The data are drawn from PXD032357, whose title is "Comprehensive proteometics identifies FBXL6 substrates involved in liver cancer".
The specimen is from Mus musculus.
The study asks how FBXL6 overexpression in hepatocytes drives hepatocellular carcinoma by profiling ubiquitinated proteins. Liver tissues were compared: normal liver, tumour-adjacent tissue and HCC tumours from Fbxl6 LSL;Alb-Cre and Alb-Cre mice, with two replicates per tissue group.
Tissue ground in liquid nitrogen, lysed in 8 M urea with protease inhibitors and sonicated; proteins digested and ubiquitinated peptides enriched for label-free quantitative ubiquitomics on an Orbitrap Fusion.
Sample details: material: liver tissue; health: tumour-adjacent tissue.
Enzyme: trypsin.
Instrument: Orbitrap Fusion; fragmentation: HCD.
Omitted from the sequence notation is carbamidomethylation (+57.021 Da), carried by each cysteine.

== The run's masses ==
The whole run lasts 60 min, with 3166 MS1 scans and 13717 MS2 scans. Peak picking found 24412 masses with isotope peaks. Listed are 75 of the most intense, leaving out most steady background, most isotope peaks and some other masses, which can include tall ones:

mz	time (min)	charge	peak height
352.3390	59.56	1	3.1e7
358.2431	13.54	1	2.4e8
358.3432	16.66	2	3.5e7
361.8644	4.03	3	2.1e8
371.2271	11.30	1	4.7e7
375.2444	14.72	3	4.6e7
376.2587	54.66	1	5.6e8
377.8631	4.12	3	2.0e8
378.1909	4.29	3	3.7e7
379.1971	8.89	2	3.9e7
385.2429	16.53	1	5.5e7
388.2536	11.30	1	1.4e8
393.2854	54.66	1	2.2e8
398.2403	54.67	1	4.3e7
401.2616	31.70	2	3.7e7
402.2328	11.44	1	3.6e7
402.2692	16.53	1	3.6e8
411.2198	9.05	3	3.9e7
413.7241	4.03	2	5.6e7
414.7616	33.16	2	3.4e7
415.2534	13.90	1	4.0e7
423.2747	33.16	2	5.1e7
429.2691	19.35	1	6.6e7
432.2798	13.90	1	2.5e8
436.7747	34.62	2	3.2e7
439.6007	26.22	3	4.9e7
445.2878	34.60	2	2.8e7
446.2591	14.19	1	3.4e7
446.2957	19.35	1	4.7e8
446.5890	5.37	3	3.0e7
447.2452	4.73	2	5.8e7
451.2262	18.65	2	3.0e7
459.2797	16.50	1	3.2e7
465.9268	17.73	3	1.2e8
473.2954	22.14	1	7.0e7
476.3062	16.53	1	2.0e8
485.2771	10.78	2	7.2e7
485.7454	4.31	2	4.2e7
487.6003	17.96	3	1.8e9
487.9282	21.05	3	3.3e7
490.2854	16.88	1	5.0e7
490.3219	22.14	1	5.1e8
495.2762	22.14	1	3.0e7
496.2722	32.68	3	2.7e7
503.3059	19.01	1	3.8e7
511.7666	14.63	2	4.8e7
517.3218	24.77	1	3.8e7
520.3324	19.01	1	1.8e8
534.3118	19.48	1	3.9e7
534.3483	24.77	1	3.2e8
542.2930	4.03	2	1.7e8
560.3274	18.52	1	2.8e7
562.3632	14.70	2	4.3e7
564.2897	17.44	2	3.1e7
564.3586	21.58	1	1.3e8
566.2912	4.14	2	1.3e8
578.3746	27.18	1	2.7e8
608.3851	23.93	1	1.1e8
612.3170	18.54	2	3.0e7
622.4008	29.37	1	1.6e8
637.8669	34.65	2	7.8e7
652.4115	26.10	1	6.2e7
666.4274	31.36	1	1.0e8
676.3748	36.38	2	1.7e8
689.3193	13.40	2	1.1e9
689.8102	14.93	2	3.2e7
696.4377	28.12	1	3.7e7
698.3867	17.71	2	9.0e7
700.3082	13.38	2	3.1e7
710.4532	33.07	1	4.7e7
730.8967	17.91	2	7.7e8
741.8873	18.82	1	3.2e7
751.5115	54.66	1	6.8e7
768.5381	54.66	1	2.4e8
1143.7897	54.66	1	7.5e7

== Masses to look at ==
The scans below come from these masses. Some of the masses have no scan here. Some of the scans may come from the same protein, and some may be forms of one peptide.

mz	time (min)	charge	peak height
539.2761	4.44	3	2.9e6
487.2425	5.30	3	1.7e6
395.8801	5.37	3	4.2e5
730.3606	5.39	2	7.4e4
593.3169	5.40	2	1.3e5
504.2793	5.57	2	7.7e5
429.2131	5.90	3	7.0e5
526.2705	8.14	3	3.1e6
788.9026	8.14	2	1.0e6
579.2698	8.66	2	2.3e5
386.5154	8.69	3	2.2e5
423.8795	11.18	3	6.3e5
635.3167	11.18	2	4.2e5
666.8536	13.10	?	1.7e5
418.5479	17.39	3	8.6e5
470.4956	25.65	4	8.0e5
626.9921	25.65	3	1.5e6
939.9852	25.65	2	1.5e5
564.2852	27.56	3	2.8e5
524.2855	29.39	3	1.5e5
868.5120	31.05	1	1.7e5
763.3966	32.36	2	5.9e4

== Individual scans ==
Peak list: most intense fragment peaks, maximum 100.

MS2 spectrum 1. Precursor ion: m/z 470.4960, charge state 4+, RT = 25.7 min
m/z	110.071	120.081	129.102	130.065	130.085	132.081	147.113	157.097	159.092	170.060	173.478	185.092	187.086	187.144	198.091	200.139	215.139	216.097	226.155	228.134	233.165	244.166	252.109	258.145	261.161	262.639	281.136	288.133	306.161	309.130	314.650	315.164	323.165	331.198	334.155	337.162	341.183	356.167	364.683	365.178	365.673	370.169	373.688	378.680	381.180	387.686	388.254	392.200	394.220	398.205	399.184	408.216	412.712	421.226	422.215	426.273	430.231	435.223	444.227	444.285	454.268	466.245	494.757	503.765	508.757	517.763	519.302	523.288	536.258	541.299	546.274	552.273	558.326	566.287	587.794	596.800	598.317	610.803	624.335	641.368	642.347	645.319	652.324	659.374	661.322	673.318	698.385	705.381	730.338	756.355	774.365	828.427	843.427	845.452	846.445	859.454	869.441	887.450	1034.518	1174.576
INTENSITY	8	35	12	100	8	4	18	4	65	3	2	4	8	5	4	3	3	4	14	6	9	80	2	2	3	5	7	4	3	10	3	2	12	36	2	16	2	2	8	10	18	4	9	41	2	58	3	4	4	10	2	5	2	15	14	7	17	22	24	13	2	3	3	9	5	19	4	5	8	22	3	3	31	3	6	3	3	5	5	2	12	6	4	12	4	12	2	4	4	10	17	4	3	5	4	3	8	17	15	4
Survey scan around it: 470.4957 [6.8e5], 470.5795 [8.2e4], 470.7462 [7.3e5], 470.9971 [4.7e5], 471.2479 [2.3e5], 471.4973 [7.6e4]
Sequence: GGGHINHTIFWTNLSPK
Assignment confidence: 99%
Source protein: Superoxide dismutase [Mn], mitochondrial (Sod2, P09671)
What each peak is: y1+ = 147.113 | y2+ = 244.166 | y3+ = 331.198 | y4+ = 444.285 | y5+ = 558.326 | y6+ = 659.374 | y7+ = 845.452 | b4+ = 309.130 | b5+ = 422.215 | b6+ = 536.258 | b7+ = 673.318 | b7++ = 337.162 | b8+ = 774.365 | b8++ = 387.686 | b9+ = 887.450 | b9++ = 444.227 | b10+ = 1034.518 | b10++ = 517.763 | b11++ = 610.803 | b12++ = 661.322 | y1-H2O+ = 129.102 | y1-NH3+ = 130.085 | y2-H2O+ = 226.155 | y3-H2O++ = 157.097 | y4-H2O+ = 426.273 | y5-NH3+ = 541.299 | y6-H2O+ = 641.368 | y6-NH3+ = 642.347 | y7-NH3+ = 828.427 | b8-H2O+ = 756.355 | b8-H2O++ = 378.680 | b9-H2O+ = 869.441 | b9-H2O++ = 435.223 | b10-H2O++ = 508.757 | b12-H2O++ = 652.324 | a4+ = 281.136 | a5+ = 394.220 | a7+ = 645.319 | a9+ = 859.454 | int(SP) = 185.092 | int(TI-CO) = 187.144 | int(IN-CO) = 200.139 | int(TI) = 215.139 | int(TN) = 216.097 | int(IN) = 228.134 | int(IF-CO) = 233.165 | int(NH) = 252.109 | int(IF) = 261.161 | int(WT) = 288.133 | int(FW-CO) = 306.161 | int(FW) = 334.155 | int(INHT) = 466.245 | immonium H = 110.071 | immonium F = 120.081 | immonium W = 159.092

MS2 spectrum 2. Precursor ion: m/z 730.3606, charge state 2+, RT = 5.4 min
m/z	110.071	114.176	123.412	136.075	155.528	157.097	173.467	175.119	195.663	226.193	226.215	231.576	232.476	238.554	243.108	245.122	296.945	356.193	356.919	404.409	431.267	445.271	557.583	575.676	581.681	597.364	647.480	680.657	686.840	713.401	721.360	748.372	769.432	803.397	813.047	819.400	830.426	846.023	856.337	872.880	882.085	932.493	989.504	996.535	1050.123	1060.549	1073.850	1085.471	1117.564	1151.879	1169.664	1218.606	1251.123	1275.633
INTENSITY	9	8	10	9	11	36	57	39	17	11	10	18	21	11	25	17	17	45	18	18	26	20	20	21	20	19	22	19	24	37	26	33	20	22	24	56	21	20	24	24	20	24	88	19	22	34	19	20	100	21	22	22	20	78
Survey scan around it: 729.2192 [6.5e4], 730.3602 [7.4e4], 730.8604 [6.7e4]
Sequence: SPGTGAGLAEK[GG]SDR
Assignment confidence: 99%
Source protein: Gap junction beta-1 protein (Gjb1, P28230)
What each peak is: y1+ = 175.119 | y5+ = 748.372 | y6+ = 819.400 | y7+ = 932.493 | y8+ = 989.504 | y9+ = 1060.549 | y10+ = 1117.564 | y11+ = 1218.606 | y12+ = 1275.633 | y13++ = 686.840 | a2+ = 157.097 | prec-H2O++ = 721.360

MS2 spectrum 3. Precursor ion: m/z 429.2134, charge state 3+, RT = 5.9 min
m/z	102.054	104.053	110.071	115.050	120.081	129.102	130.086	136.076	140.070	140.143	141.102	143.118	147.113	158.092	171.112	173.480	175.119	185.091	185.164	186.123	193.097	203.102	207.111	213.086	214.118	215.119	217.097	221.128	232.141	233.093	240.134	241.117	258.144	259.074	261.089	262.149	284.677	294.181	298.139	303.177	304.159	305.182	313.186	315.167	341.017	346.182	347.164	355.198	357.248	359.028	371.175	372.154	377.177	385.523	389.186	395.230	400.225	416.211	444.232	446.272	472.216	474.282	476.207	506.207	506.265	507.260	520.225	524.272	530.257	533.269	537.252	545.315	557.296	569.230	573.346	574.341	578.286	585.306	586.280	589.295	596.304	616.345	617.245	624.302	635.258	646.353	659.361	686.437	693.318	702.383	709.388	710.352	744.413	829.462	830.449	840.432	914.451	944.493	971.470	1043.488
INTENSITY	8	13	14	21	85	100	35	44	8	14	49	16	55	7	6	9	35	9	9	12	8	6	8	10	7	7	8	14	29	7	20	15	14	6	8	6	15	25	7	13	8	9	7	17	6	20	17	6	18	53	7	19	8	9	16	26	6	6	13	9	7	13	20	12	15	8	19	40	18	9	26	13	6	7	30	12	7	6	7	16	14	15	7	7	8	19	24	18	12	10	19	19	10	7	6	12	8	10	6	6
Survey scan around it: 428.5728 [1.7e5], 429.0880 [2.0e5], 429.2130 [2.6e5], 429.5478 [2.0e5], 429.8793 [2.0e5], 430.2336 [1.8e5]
Sequence: KEMMK[GG]ETFK
Assignment confidence: 99%
Source protein: Dephospho-CoA kinase domain-containing protein (Dcakd, Q8BHC4)
What each peak is: y1+ = 147.113 | y2+ = 294.181 | y3+ = 395.230 | y4+ = 524.272 | b2+ = 258.144 | b3+ = 389.186 | b4+ = 520.225 | y1-H2O+ = 129.102 | y1-NH3+ = 130.086 | y4-H2O+ = 506.265 | b2-H2O+ = 240.134 | b2-NH3+ = 241.117 | b3-H2O+ = 371.175 | b3-NH3+ = 372.154 | immonium E = 102.054 | immonium M = 104.053 | immonium F = 120.081

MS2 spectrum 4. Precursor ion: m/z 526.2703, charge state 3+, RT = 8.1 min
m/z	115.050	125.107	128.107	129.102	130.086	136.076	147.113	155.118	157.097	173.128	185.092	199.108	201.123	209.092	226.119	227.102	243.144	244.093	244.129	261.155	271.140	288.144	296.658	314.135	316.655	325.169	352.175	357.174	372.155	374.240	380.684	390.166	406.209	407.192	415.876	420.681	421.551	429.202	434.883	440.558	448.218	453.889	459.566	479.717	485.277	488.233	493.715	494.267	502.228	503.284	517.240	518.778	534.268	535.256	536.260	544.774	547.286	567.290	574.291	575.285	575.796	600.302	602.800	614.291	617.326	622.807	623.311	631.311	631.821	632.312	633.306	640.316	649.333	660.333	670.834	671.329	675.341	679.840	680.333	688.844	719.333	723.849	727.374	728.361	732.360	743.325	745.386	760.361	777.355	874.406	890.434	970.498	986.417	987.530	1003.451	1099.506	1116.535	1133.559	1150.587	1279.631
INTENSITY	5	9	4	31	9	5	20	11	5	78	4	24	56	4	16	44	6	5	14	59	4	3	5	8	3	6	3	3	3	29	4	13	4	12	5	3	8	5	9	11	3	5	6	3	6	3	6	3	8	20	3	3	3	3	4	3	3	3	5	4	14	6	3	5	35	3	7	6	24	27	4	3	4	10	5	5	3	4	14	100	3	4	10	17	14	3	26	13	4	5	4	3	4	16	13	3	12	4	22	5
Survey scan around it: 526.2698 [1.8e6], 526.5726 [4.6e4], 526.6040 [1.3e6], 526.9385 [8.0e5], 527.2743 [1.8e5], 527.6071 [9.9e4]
Sequence: LSPEYK[GG]QNEINK
Assignment confidence: 99%
Source protein: Gap junction beta-1 protein (Gjb1, P28230)
What each peak is: y1+ = 147.113 | y2+ = 261.155 | y3+ = 374.240 | y4+ = 503.284 | y5+ = 617.326 | y6+ = 745.386 | y7+ = 987.530 | y7++ = 494.267 | y8+ = 1150.587 | y8++ = 575.796 | y9+ = 1279.631 | y9++ = 640.316 | y10++ = 688.844 | y10+++ = 459.566 | y11++ = 732.360 | b2+ = 201.123 | y1-H2O+ = 129.102 | y1-NH3+ = 130.086 | y2-H2O+ = 243.144 | y2-NH3+ = 244.129 | y4-H2O+ = 485.277 | y5-NH3+ = 600.302 | y6-H2O+ = 727.374 | y6-NH3+ = 728.361 | y7-NH3+ = 970.498 | y8-NH3+ = 1133.559 | y9-H2O++ = 631.311 | y10-H2O++ = 679.840 | y10-NH3++ = 680.333 | y11-NH3++ = 723.849 | a2+ = 173.128 | int(SP-CO) = 157.097 | int(SP) = 185.092 | int(PE-CO) = 199.108 | int(PE-H2O) = 209.092 | int(PE) = 227.102 | int(NE) = 244.093 | int(SPE) = 314.135 | int(NEI) = 357.174 | int(PEY-H2O) = 372.155 | int(PEY) = 390.166 | int(YK[GG]) = 406.209 | int(YK[GG]Q) = 534.268 | int(K[GG]QNE) = 614.291 | int(PEYK[GG]Q) = 760.361 | int(PEYK[GG]QN) = 874.406 | immonium Y = 136.076

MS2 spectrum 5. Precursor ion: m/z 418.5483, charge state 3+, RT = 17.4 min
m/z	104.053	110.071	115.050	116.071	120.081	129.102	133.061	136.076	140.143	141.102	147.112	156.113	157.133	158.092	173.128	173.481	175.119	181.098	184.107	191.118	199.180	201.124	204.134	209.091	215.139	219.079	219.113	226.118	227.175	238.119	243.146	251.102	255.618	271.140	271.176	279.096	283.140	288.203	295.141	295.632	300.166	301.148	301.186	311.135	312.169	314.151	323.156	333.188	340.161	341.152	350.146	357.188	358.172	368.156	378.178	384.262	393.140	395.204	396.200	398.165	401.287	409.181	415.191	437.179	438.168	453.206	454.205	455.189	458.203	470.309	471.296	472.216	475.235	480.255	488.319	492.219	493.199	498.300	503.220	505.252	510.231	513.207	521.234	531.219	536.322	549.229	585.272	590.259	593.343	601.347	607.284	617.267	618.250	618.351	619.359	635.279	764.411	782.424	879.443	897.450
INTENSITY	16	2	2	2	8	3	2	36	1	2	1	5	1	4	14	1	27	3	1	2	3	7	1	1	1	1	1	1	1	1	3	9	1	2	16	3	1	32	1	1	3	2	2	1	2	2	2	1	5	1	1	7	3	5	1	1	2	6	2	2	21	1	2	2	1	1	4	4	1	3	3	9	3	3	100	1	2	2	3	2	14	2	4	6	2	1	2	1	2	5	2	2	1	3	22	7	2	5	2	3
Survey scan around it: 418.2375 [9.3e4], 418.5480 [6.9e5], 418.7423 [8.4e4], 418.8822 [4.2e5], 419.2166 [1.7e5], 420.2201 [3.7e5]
Sequence: NK[GG]DYMSIIR
Assignment confidence: 99%
Source protein: Bifunctional UDP-N-acetylglucosamine 2-epimerase/N-acetylmannosamine kinase (Gne, Q91WG8)
What each peak is: y1+ = 175.119 | y2+ = 288.203 | y3+ = 401.287 | y4+ = 488.319 | y5+ = 619.359 | y6+ = 782.424 | y7+ = 897.450 | b2+ = 357.188 | b3+ = 472.216 | b4+ = 635.279 | y1-NH3+ = 158.092 | y2-NH3+ = 271.176 | y3-NH3+ = 384.262 | y4-H2O+ = 470.309 | y4-NH3+ = 471.296 | y5-H2O+ = 601.347 | y6-H2O+ = 764.411 | y7-H2O+ = 879.443 | b2-NH3+ = 340.161 | b3-H2O+ = 454.205 | b3-NH3+ = 455.189 | b4-H2O+ = 617.267 | b4-NH3+ = 618.250 | a4+ = 607.284 | int(SI-CO) = 173.128 | int(II-CO) = 199.180 | int(SI) = 201.124 | int(MS) = 219.079 | int(II) = 227.175 | int(DY-CO) = 251.102 | int(DY) = 279.096 | int(K[GG]D) = 358.172 | int(K[GG]DY) = 521.234 | immonium M = 104.053 | immonium Y = 136.076

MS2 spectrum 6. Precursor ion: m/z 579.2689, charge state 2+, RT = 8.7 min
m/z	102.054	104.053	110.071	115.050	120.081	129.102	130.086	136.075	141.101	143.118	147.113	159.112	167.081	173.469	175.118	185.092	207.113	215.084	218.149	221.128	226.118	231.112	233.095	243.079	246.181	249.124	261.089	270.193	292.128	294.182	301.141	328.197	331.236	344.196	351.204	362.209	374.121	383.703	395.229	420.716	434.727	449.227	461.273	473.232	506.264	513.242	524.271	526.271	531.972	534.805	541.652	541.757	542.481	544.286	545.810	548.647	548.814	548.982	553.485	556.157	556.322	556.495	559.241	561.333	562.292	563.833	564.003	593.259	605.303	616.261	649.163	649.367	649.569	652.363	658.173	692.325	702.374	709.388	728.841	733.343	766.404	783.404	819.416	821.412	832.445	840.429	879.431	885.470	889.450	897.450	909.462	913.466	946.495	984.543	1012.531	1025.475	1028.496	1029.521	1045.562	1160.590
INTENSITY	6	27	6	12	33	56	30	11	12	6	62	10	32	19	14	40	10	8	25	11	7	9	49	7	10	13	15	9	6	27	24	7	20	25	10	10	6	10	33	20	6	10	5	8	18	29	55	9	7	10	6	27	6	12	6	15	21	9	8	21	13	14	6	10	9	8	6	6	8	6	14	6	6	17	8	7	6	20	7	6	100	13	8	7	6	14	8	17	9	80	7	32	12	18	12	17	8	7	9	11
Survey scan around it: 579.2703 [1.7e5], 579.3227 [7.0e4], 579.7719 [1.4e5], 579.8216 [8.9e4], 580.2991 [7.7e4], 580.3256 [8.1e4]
Against scan 3, the neutral mass is about 128.10 Da lighter. Shared peaks include scan 3's y1+, y2+, y3+ and y4+. Moved by the same mass: that scan's b3+ to 261.089 (b2+ here).
Sequence: EMMK[GG]ETFK
Assignment confidence: 99%
Source protein: Dephospho-CoA kinase domain-containing protein (Dcakd, Q8BHC4)
What each peak is: y1+ = 147.113 | y2+ = 294.182 | y3+ = 395.229 | y4+ = 524.271 | y5+ = 766.404 | y5++ = 383.703 | y6+ = 897.450 | y6++ = 449.227 | y7+ = 1028.496 | b2+ = 261.089 | y1-H2O+ = 129.102 | y1-NH3+ = 130.086 | y4-H2O+ = 506.264 | y6-H2O+ = 879.431 | b2-H2O+ = 243.079 | b3-H2O+ = 374.121 | b4-H2O+ = 616.261 | a1+ = 102.054 | a2+ = 233.095 | int(K[GG]ET) = 473.232 | immonium M = 104.053 | immonium F = 120.081

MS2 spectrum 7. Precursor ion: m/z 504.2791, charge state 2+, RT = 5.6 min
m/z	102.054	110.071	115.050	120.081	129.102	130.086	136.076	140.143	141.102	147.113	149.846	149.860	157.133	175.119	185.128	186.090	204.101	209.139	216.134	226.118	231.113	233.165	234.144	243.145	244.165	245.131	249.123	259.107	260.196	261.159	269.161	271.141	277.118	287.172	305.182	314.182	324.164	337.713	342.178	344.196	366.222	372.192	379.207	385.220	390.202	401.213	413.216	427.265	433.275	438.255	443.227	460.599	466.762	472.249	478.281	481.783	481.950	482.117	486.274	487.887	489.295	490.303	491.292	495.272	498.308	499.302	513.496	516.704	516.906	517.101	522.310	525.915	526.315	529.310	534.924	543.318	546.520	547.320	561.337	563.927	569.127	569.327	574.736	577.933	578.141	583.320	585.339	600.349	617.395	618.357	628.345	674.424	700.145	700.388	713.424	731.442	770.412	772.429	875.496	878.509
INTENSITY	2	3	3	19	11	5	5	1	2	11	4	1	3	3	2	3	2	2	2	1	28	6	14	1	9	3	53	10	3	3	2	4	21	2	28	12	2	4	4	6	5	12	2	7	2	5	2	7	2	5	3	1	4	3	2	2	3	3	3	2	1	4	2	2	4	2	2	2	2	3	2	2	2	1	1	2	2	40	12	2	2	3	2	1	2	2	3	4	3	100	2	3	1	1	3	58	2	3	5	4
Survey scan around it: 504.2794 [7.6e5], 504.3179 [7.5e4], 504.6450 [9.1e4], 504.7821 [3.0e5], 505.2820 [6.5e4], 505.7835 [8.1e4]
Sequence: EFIAK[GG]ASK
Assignment confidence: 99%
Source protein: RCC1 and BTB domain-containing protein 1 (Rcbtb1, Q6NXM2)
What each peak is: y1+ = 147.113 | y2+ = 234.144 | y3+ = 305.182 | y4+ = 547.320 | y5+ = 618.357 | y6+ = 731.442 | y6++ = 366.222 | y7+ = 878.509 | b2+ = 277.118 | b3+ = 390.202 | y1-H2O+ = 129.102 | y1-NH3+ = 130.086 | y2-H2O+ = 216.134 | y3-H2O+ = 287.172 | y4-H2O+ = 529.310 | y5-H2O+ = 600.349 | y6-H2O+ = 713.424 | b2-H2O+ = 259.107 | b3-H2O+ = 372.192 | b4-H2O+ = 443.227 | a1+ = 102.054 | a2+ = 249.123 | prec-H2O++ = 495.272 | int(IA-CO) = 157.133 | int(IA) = 185.128 | int(FI-CO) = 233.165 | int(FI) = 261.159 | int(AK[GG]) = 314.182 | int(AK[GG]A) = 385.220 | int(K[GG]AS) = 401.213 | int(IAK[GG]) = 427.265 | int(AK[GG]AS) = 472.249 | immonium F = 120.081

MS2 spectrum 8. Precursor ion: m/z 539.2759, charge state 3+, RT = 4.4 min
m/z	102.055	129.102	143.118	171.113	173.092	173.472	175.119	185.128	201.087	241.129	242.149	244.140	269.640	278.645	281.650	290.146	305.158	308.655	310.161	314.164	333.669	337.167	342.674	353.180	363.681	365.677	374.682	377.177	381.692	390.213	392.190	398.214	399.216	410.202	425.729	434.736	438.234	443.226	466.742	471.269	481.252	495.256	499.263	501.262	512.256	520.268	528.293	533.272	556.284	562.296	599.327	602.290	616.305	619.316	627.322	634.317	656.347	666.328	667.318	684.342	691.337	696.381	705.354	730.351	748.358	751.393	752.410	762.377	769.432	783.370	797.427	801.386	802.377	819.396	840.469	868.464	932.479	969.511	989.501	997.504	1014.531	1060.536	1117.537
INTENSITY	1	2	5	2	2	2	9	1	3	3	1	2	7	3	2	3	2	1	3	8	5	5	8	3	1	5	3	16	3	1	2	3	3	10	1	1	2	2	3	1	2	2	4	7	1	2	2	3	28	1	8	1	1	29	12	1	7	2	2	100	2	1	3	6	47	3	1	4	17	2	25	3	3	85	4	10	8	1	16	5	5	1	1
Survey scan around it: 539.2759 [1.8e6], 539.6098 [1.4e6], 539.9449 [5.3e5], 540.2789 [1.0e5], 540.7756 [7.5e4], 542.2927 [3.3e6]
Compared with scan 2, the neutral mass is about 156.10 Da heavier. Shared peaks include scan 2's y1+, y5+, y6+, y7+, y8+ and y9+.
Sequence: RSPGTGAGLAEK[GG]SDR
Assignment confidence: 99%
Source protein: Gap junction beta-1 protein (Gjb1, P28230)
What each peak is: y1+ = 175.119 | y2+ = 290.146 | y3+ = 377.177 | y4+ = 619.316 | y4++ = 310.161 | y5+ = 748.358 | y5++ = 374.682 | y6+ = 819.396 | y6++ = 410.202 | y7+ = 932.479 | y7++ = 466.742 | y8+ = 989.501 | y8++ = 495.256 | y9+ = 1060.536 | b2+ = 244.140 | b4+ = 398.214 | b5+ = 499.263 | b6+ = 556.284 | b6++ = 278.645 | b7+ = 627.322 | b7++ = 314.164 | b8+ = 684.342 | b8++ = 342.674 | b9+ = 797.427 | b9++ = 399.216 | b10+ = 868.464 | b10++ = 434.736 | b11+ = 997.504 | y4-NH3+ = 602.290 | y5-H2O++ = 365.677 | y6-H2O+ = 801.386 | b5-H2O+ = 481.252 | b5-H2O++ = 241.129 | b6-H2O++ = 269.640 | b7-H2O++ = 305.158 | b8-H2O+ = 666.328 | b8-NH3+ = 667.318 | b8-H2O++ = 333.669 | b9-H2O++ = 390.213 | b10-H2O++ = 425.729 | a5+ = 471.269 | a7+ = 599.327 | a8+ = 656.347 | a9+ = 769.432 | a10+ = 840.469 | a11+ = 969.511 | prec-H2O+++ = 533.272 | int(GL-CO) = 143.118 | int(GL) = 171.113 | int(AE-CO) = 173.092 | int(LA) = 185.128 | int(AE) = 201.087 | int(AGL) = 242.149 | int(AEK[GG]) = 443.226 | immonium E = 102.055

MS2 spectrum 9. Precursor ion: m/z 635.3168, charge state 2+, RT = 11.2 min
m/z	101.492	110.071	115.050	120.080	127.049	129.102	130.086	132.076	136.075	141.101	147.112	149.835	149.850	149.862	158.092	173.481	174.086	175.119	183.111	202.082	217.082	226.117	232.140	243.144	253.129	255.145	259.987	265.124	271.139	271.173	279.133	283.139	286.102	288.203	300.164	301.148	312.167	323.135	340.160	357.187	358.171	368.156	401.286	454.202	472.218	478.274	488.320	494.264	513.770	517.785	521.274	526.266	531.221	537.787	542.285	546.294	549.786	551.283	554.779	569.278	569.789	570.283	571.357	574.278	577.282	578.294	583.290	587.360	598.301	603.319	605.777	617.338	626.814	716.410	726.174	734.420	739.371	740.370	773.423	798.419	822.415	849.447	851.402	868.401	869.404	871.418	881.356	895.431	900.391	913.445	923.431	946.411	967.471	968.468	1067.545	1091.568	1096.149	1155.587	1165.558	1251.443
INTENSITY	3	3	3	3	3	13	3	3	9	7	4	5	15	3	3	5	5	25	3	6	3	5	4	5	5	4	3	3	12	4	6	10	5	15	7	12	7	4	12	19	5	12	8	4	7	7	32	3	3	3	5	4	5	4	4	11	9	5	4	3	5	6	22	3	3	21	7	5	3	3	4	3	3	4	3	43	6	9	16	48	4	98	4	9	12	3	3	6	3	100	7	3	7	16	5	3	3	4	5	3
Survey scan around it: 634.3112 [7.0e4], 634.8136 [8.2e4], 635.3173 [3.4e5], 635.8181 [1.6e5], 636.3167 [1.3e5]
Compared with scan 5, this peptide measures about 16.00 Da heavier. Recurring here: that scan's b2+, b3+, y1+, y2+, y3+ and y4+. Moved by the same mass: that scan's y6+ to 798.419, y7+ to 913.445.
Sequence: NK[GG]DYM[Oxidation]SIIR
Assignment confidence: 99%
Source protein: Bifunctional UDP-N-acetylglucosamine 2-epimerase/N-acetylmannosamine kinase (Gne, Q91WG8)
What each peak is: y1+ = 175.119 | y2+ = 288.203 | y3+ = 401.286 | y4+ = 488.320 | y6+ = 798.419 | y7+ = 913.445 | y8+ = 1155.587 | y8++ = 578.294 | b2+ = 357.187 | b3+ = 472.218 | y1-NH3+ = 158.092 | y2-NH3+ = 271.173 | y5-CH4SO+ = 571.357 | y5-H2O+ = 617.338 | y6-CH4SO+ = 734.420 | y7-CH4SO+ = 849.447 | y7-H2O+ = 895.431 | y8-CH4SO++ = 546.294 | b2-NH3+ = 340.160 | b3-H2O+ = 454.202 | prec-CH4SO++ = 603.319 | immonium Y = 136.075

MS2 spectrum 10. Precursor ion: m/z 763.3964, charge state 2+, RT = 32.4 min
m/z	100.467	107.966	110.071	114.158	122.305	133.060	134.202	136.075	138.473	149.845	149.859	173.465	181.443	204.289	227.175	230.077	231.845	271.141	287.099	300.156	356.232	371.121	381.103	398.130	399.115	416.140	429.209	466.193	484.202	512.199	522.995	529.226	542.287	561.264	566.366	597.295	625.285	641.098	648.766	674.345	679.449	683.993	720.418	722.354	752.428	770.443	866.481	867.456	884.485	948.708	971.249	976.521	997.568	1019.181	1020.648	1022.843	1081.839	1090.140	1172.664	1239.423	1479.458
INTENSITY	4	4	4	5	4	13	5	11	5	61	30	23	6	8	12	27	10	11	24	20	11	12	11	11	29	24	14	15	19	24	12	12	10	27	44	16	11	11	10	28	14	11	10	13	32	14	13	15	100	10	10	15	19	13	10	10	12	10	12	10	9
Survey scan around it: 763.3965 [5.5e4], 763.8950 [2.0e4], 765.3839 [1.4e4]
Sequence: DNGELLPILK[GG]GEN
Assignment confidence: 99%
Source protein: Glutaredoxin-3 (Glrx3, Q9CQM9)
What each peak is: y1+ = 133.060 | y4+ = 561.264 | y5+ = 674.345 | y7+ = 884.485 | y8+ = 997.568 | b2+ = 230.077 | b3+ = 287.099 | b4+ = 416.140 | b5+ = 529.226 | y7-H2O+ = 866.481 | y7-NH3+ = 867.456 | b4-H2O+ = 398.130 | b4-NH3+ = 399.115 | b5-NH3+ = 512.199 | b6-NH3+ = 625.285 | int(GEL) = 300.156 | int(K[GG]GE) = 429.209 | int(PILK[GG]) = 566.366 | int(PILK[GG]GE) = 752.428

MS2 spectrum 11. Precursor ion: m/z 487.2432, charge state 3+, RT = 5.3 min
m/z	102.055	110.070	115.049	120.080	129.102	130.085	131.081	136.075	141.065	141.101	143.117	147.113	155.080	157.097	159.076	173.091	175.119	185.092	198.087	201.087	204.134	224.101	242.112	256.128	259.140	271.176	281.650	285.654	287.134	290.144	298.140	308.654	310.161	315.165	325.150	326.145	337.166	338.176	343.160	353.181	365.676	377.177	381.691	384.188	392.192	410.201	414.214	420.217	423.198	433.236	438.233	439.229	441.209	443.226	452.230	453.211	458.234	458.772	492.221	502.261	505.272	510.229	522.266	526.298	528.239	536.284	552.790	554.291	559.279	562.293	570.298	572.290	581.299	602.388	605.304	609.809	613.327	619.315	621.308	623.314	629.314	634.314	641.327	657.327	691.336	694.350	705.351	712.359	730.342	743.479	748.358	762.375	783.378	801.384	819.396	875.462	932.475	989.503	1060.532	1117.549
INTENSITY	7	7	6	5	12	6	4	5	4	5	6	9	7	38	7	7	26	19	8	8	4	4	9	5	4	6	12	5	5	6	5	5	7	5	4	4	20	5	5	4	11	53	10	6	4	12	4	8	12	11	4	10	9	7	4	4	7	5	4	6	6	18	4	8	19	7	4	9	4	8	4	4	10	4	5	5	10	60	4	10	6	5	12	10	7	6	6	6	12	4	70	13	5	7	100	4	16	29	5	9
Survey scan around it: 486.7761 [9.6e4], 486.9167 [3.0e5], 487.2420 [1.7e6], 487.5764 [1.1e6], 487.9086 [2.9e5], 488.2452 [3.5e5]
The same neutral mass as scan 2, at another charge and at about the same time. Shared peaks include scan 2's y1+, y5+, y6+, y7+, y8+, y9+ and y10+.
Sequence: SPGTGAGLAEK[GG]SDR
Assignment confidence: 99%
Source protein: Gap junction beta-1 protein (Gjb1, P28230)
What each peak is: y1+ = 175.119 | y2+ = 290.144 | y3+ = 377.177 | y4+ = 619.315 | y4++ = 310.161 | y5+ = 748.358 | y6+ = 819.396 | y6++ = 410.201 | y7+ = 932.475 | y8+ = 989.503 | y9+ = 1060.532 | y10+ = 1117.549 | y10++ = 559.279 | y11++ = 609.809 | b2+ = 185.092 | b3+ = 242.112 | b4+ = 343.160 | b7+ = 528.239 | b8+ = 641.327 | b9+ = 712.359 | y5-H2O+ = 730.342 | y5-H2O++ = 365.676 | y6-H2O+ = 801.384 | y7-NH3++ = 458.234 | y9-NH3++ = 522.266 | y12-H2O++ = 629.314 | b3-H2O+ = 224.101 | b4-H2O+ = 325.150 | b6-H2O+ = 453.211 | b7-H2O+ = 510.229 | b8-H2O+ = 623.314 | b9-H2O+ = 694.350 | a2+ = 157.097 | a4+ = 315.165 | a8+ = 613.327 | int(GT-CO) = 131.081 | int(GT-H2O) = 141.065 | int(PG) = 155.080 | int(GT) = 159.076 | int(AE-CO) = 173.091 | int(AE) = 201.087 | int(PGT) = 256.128 | int(GTGA) = 287.134 | int(PGTGA) = 384.188 | int(PGTGAG) = 441.209 | int(AEK[GG]) = 443.226 | immonium E = 102.055

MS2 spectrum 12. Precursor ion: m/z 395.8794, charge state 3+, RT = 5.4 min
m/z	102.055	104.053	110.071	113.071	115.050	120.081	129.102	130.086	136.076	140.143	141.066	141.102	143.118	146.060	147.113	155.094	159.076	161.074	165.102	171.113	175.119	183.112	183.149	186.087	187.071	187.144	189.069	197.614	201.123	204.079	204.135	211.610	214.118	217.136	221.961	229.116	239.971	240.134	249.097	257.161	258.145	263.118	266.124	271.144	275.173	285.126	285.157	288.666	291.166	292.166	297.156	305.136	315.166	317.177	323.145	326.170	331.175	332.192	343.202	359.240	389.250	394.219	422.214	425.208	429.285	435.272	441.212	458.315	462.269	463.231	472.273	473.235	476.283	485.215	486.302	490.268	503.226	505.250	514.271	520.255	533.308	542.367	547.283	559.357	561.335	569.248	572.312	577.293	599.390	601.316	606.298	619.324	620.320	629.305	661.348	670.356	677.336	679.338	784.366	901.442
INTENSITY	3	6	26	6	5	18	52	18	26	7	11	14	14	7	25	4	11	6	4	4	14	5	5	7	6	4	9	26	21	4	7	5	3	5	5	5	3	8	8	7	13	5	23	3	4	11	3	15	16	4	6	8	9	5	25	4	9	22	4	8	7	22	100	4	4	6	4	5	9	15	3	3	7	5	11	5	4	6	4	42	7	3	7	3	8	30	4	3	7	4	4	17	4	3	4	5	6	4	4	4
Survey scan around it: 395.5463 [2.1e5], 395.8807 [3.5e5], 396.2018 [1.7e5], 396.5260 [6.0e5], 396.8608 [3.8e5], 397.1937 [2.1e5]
Sequence: KVDFYK[GG]SGK
Assignment confidence: 98%
Source protein: 7-alpha-hydroxycholest-4-en-3-one 12-alpha-hydroxylase (Cyp8b1, O88962)
What each peak is: y1+ = 147.113 | y2+ = 204.135 | y3+ = 291.166 | y4+ = 533.308 | y6++ = 422.214 | b3+ = 343.202 | b4+ = 490.268 | b8++ = 520.255 | y1-H2O+ = 129.102 | y1-NH3+ = 130.086 | y5-NH3+ = 679.338 | b3-NH3+ = 326.170 | b4-NH3+ = 473.235 | a4+ = 462.269 | immonium F = 120.081 | immonium Y = 136.076

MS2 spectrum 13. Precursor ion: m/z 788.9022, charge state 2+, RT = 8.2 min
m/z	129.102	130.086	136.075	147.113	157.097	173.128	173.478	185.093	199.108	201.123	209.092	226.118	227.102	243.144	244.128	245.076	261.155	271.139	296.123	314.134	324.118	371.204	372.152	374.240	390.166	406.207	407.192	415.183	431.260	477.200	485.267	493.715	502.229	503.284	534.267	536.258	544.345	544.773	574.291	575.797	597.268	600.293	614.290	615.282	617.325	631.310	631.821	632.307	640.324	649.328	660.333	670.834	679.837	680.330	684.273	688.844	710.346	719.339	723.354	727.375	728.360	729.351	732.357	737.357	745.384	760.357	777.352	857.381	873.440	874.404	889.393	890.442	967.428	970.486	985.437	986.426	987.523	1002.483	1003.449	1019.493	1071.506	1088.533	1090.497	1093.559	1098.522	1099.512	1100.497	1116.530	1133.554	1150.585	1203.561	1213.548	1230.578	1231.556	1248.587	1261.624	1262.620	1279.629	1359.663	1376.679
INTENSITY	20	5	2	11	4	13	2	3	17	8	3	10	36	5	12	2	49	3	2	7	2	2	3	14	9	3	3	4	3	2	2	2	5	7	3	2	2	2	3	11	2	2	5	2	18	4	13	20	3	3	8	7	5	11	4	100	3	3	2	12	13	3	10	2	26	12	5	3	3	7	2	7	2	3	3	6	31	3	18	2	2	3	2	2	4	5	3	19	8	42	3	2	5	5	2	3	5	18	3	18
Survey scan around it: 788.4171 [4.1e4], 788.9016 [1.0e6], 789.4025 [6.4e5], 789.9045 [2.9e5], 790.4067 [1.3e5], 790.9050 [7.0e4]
Same neutral mass as scan 4, at another charge and at about the same time. Shared peaks include scan 4's y6+, y7+, y8+, y8++, y9+, y9++, y10++ and y11++.
Sequence: LSPEYK[GG]QNEINK
Assignment confidence: 99%
Source protein: Gap junction beta-1 protein (Gjb1, P28230)
What each peak is: y1+ = 147.113 | y2+ = 261.155 | y3+ = 374.240 | y4+ = 503.284 | y5+ = 617.325 | y6+ = 745.384 | y7+ = 987.523 | y8+ = 1150.585 | y8++ = 575.797 | y9+ = 1279.629 | y9++ = 640.324 | y10+ = 1376.679 | y10++ = 688.844 | y11++ = 732.357 | b2+ = 201.123 | b9+ = 1203.561 | y1-H2O+ = 129.102 | y1-NH3+ = 130.086 | y2-H2O+ = 243.144 | y2-NH3+ = 244.128 | y4-H2O+ = 485.267 | y5-NH3+ = 600.293 | y6-H2O+ = 727.375 | y6-NH3+ = 728.360 | y7-NH3+ = 970.486 | y8-NH3+ = 1133.554 | y9-H2O+ = 1261.624 | y9-H2O++ = 631.310 | y10-NH3+ = 1359.663 | y10-H2O++ = 679.837 | y10-NH3++ = 680.330 | y11-H2O++ = 723.354 | a2+ = 173.128 | int(SP-CO) = 157.097 | int(SP) = 185.093 | int(PE-CO) = 199.108 | int(PE-H2O) = 209.092 | int(PE) = 227.102 | int(SPE-H2O) = 296.123 | int(SPE) = 314.134 | int(K[GG]Q) = 371.204 | int(QNE) = 372.152 | int(PEY) = 390.166 | int(YK[GG]) = 406.207 | int(SPEY) = 477.200 | int(YK[GG]Q) = 534.267 | int(K[GG]QNE) = 614.290 | int(PEYK[GG]) = 632.307 | int(PEYK[GG]Q) = 760.357 | int(PEYK[GG]QN) = 874.404 | immonium Y = 136.075 | y9-H2O+ isotope = 1262.620

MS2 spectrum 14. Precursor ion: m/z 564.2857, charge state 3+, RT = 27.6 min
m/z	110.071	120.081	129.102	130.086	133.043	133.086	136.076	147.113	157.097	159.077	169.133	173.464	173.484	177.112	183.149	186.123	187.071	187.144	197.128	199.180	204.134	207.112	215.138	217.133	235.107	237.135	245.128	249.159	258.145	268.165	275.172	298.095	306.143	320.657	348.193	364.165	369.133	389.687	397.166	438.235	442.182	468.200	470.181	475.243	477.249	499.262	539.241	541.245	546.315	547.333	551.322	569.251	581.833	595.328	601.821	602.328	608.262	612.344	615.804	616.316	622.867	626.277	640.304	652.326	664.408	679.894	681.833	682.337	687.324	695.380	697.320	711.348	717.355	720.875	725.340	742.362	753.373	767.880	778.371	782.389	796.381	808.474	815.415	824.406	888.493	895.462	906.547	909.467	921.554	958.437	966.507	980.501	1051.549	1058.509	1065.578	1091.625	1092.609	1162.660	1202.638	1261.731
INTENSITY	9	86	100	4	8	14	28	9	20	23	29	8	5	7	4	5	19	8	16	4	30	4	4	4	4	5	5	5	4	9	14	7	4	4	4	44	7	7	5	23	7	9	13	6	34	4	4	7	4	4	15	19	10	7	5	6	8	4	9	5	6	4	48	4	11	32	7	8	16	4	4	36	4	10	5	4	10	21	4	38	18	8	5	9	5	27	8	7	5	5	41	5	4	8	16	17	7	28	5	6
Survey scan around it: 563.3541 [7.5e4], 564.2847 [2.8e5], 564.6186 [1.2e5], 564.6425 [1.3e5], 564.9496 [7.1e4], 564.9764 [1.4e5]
Sequence: GVTACHVALAAYLCGK
Assignment confidence: 99%
Source protein: Thiosulfate sulfurtransferase (Tst, P52196)
What each peak is: y1+ = 147.113 | y2+ = 204.134 | y3+ = 364.165 | y4+ = 477.249 | y5++ = 320.657 | y6+ = 711.348 | y7+ = 782.389 | y8+ = 895.462 | y9+ = 966.507 | y10+ = 1065.578 | y11+ = 1202.638 | y11++ = 601.821 | y12++ = 681.833 | y13++ = 717.355 | y14++ = 767.880 | b2+ = 157.097 | b3+ = 258.145 | b6+ = 626.277 | b7+ = 725.340 | b8+ = 796.381 | b9+ = 909.467 | b10+ = 980.501 | y1-NH3+ = 130.086 | y2-H2O+ = 186.123 | y9-NH3++ = 475.243 | b6-H2O+ = 608.262 | b8-H2O+ = 778.371 | b8-H2O++ = 389.687 | a2+ = 129.102 | int(AY-CO) = 207.112 | int(AY) = 235.107 | int(HV) = 237.135 | int(CH) = 298.095 | int(AAY) = 306.143 | int(AYL) = 348.193 | int(ACH) = 369.133 | int(CHV) = 397.166 | int(ACHV) = 468.200 | int(TACH) = 470.181 | immonium H = 110.071 | immonium C(cam) = 133.043 | immonium Y = 136.076 | y11++ isotope = 602.328 | y12++ isotope = 682.337

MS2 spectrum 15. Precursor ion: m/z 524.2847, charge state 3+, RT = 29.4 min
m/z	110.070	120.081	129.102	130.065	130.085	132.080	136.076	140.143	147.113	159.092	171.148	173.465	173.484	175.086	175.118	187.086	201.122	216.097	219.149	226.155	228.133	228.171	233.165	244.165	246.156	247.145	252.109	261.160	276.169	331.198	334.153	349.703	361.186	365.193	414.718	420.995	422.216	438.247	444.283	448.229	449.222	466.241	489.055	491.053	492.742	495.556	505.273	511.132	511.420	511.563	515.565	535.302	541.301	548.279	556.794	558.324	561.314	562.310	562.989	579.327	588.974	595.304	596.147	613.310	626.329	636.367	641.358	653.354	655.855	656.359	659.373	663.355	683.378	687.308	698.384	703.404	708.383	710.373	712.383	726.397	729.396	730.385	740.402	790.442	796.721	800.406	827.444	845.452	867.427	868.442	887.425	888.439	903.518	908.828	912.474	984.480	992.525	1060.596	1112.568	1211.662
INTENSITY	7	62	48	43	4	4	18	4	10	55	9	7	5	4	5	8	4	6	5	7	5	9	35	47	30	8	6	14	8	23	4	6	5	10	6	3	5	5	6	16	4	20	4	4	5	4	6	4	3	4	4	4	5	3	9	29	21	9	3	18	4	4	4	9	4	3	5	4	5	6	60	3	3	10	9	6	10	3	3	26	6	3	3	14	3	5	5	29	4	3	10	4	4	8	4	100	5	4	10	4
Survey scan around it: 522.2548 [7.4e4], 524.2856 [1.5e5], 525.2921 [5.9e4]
Compared with scan 1, this peptide measures about 308.12 Da lighter. Recurring here: that scan's y1+, y2+, y3+, y4+, y5+, y6+ and y7+. Shifted by that mass: that scan's b6+ to 228.133 (b2+ here), b7+ to 365.193 (b3+ here), b8+ to 466.241 (b4+ here), b9+ to 579.327 (b5+ here), b10+ to 726.397 (b6+ here).
Sequence: INHTIFWTNLSPK
Assignment confidence: 99%
Source protein: Superoxide dismutase [Mn], mitochondrial (Sod2, P09671)
What each peak is: y1+ = 147.113 | y2+ = 244.165 | y3+ = 331.198 | y4+ = 444.283 | y5+ = 558.324 | y6+ = 659.373 | y7+ = 845.452 | y8+ = 992.525 | b2+ = 228.133 | b3+ = 365.193 | b4+ = 466.241 | b5+ = 579.327 | b6+ = 726.397 | b7+ = 912.474 | y1-H2O+ = 129.102 | y1-NH3+ = 130.085 | y2-H2O+ = 226.155 | y5-NH3+ = 541.301 | y6-H2O+ = 641.358 | y7-H2O+ = 827.444 | y7-NH3++ = 414.718 | y11-H2O++ = 663.355 | b4-H2O+ = 448.229 | b5-H2O+ = 561.314 | b6-H2O+ = 708.383 | a4+ = 438.247 | int(LS) = 201.122 | int(TN) = 216.097 | int(IF-CO) = 233.165 | int(NH) = 252.109 | int(IF) = 261.160 | int(FW) = 334.153 | immonium H = 110.070 | immonium F = 120.081 | immonium W = 159.092

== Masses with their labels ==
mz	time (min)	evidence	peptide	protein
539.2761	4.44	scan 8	RSPGTGAGLAEK[GG]SDR	Gjb1
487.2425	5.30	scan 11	SPGTGAGLAEK[GG]SDR	Gjb1
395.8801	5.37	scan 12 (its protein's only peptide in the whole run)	KVDFYK[GG]SGK	Cyp8b1 (rests on one peptide)
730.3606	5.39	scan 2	SPGTGAGLAEK[GG]SDR	Gjb1
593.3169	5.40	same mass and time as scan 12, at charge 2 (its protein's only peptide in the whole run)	KVDFYK[GG]SGK	Cyp8b1 (rests on one peptide)
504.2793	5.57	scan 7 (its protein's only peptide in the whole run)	EFIAK[GG]ASK	Rcbtb1 (rests on one peptide)
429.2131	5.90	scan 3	KEMMK[GG]ETFK	Dcakd
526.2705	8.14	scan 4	LSPEYK[GG]QNEINK	Gjb1
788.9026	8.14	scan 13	LSPEYK[GG]QNEINK	Gjb1
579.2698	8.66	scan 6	EMMK[GG]ETFK	Dcakd
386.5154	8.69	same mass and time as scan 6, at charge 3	EMMK[GG]ETFK	Dcakd
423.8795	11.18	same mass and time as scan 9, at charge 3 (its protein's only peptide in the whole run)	NK[GG]DYM[Oxidation]SIIR	Gne (rests on one peptide)
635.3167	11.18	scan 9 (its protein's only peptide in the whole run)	NK[GG]DYM[Oxidation]SIIR	Gne (rests on one peptide)
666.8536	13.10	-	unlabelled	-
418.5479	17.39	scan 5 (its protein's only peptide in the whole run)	NK[GG]DYMSIIR	Gne (rests on one peptide)
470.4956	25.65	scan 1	GGGHINHTIFWTNLSPK	Sod2
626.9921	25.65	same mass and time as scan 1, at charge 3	GGGHINHTIFWTNLSPK	Sod2
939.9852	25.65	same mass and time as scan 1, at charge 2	GGGHINHTIFWTNLSPK	Sod2
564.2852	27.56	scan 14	GVTACHVALAAYLCGK	Tst
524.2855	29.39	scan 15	INHTIFWTNLSPK	Sod2
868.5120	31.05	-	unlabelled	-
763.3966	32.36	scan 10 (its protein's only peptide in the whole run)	DNGELLPILK[GG]GEN	Glrx3 (rests on one peptide)

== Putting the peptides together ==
- Scans 1 and 15: 2 peptides of Superoxide dismutase [Mn], mitochondrial (Sod2, P09671). These scans cover residues 92-108 of its 222 residues.
- Scans 2, 4, 8, 11 and 13: 3 peptides of Gap junction beta-1 protein (Gjb1, P28230). These scans cover residues 239-250 and 265-279 of its 283 residues.
- Scans 3 and 6: 2 peptides of Dephospho-CoA kinase domain-containing protein (Dcakd, Q8BHC4). These scans cover residues 93-101 of its 231 residues.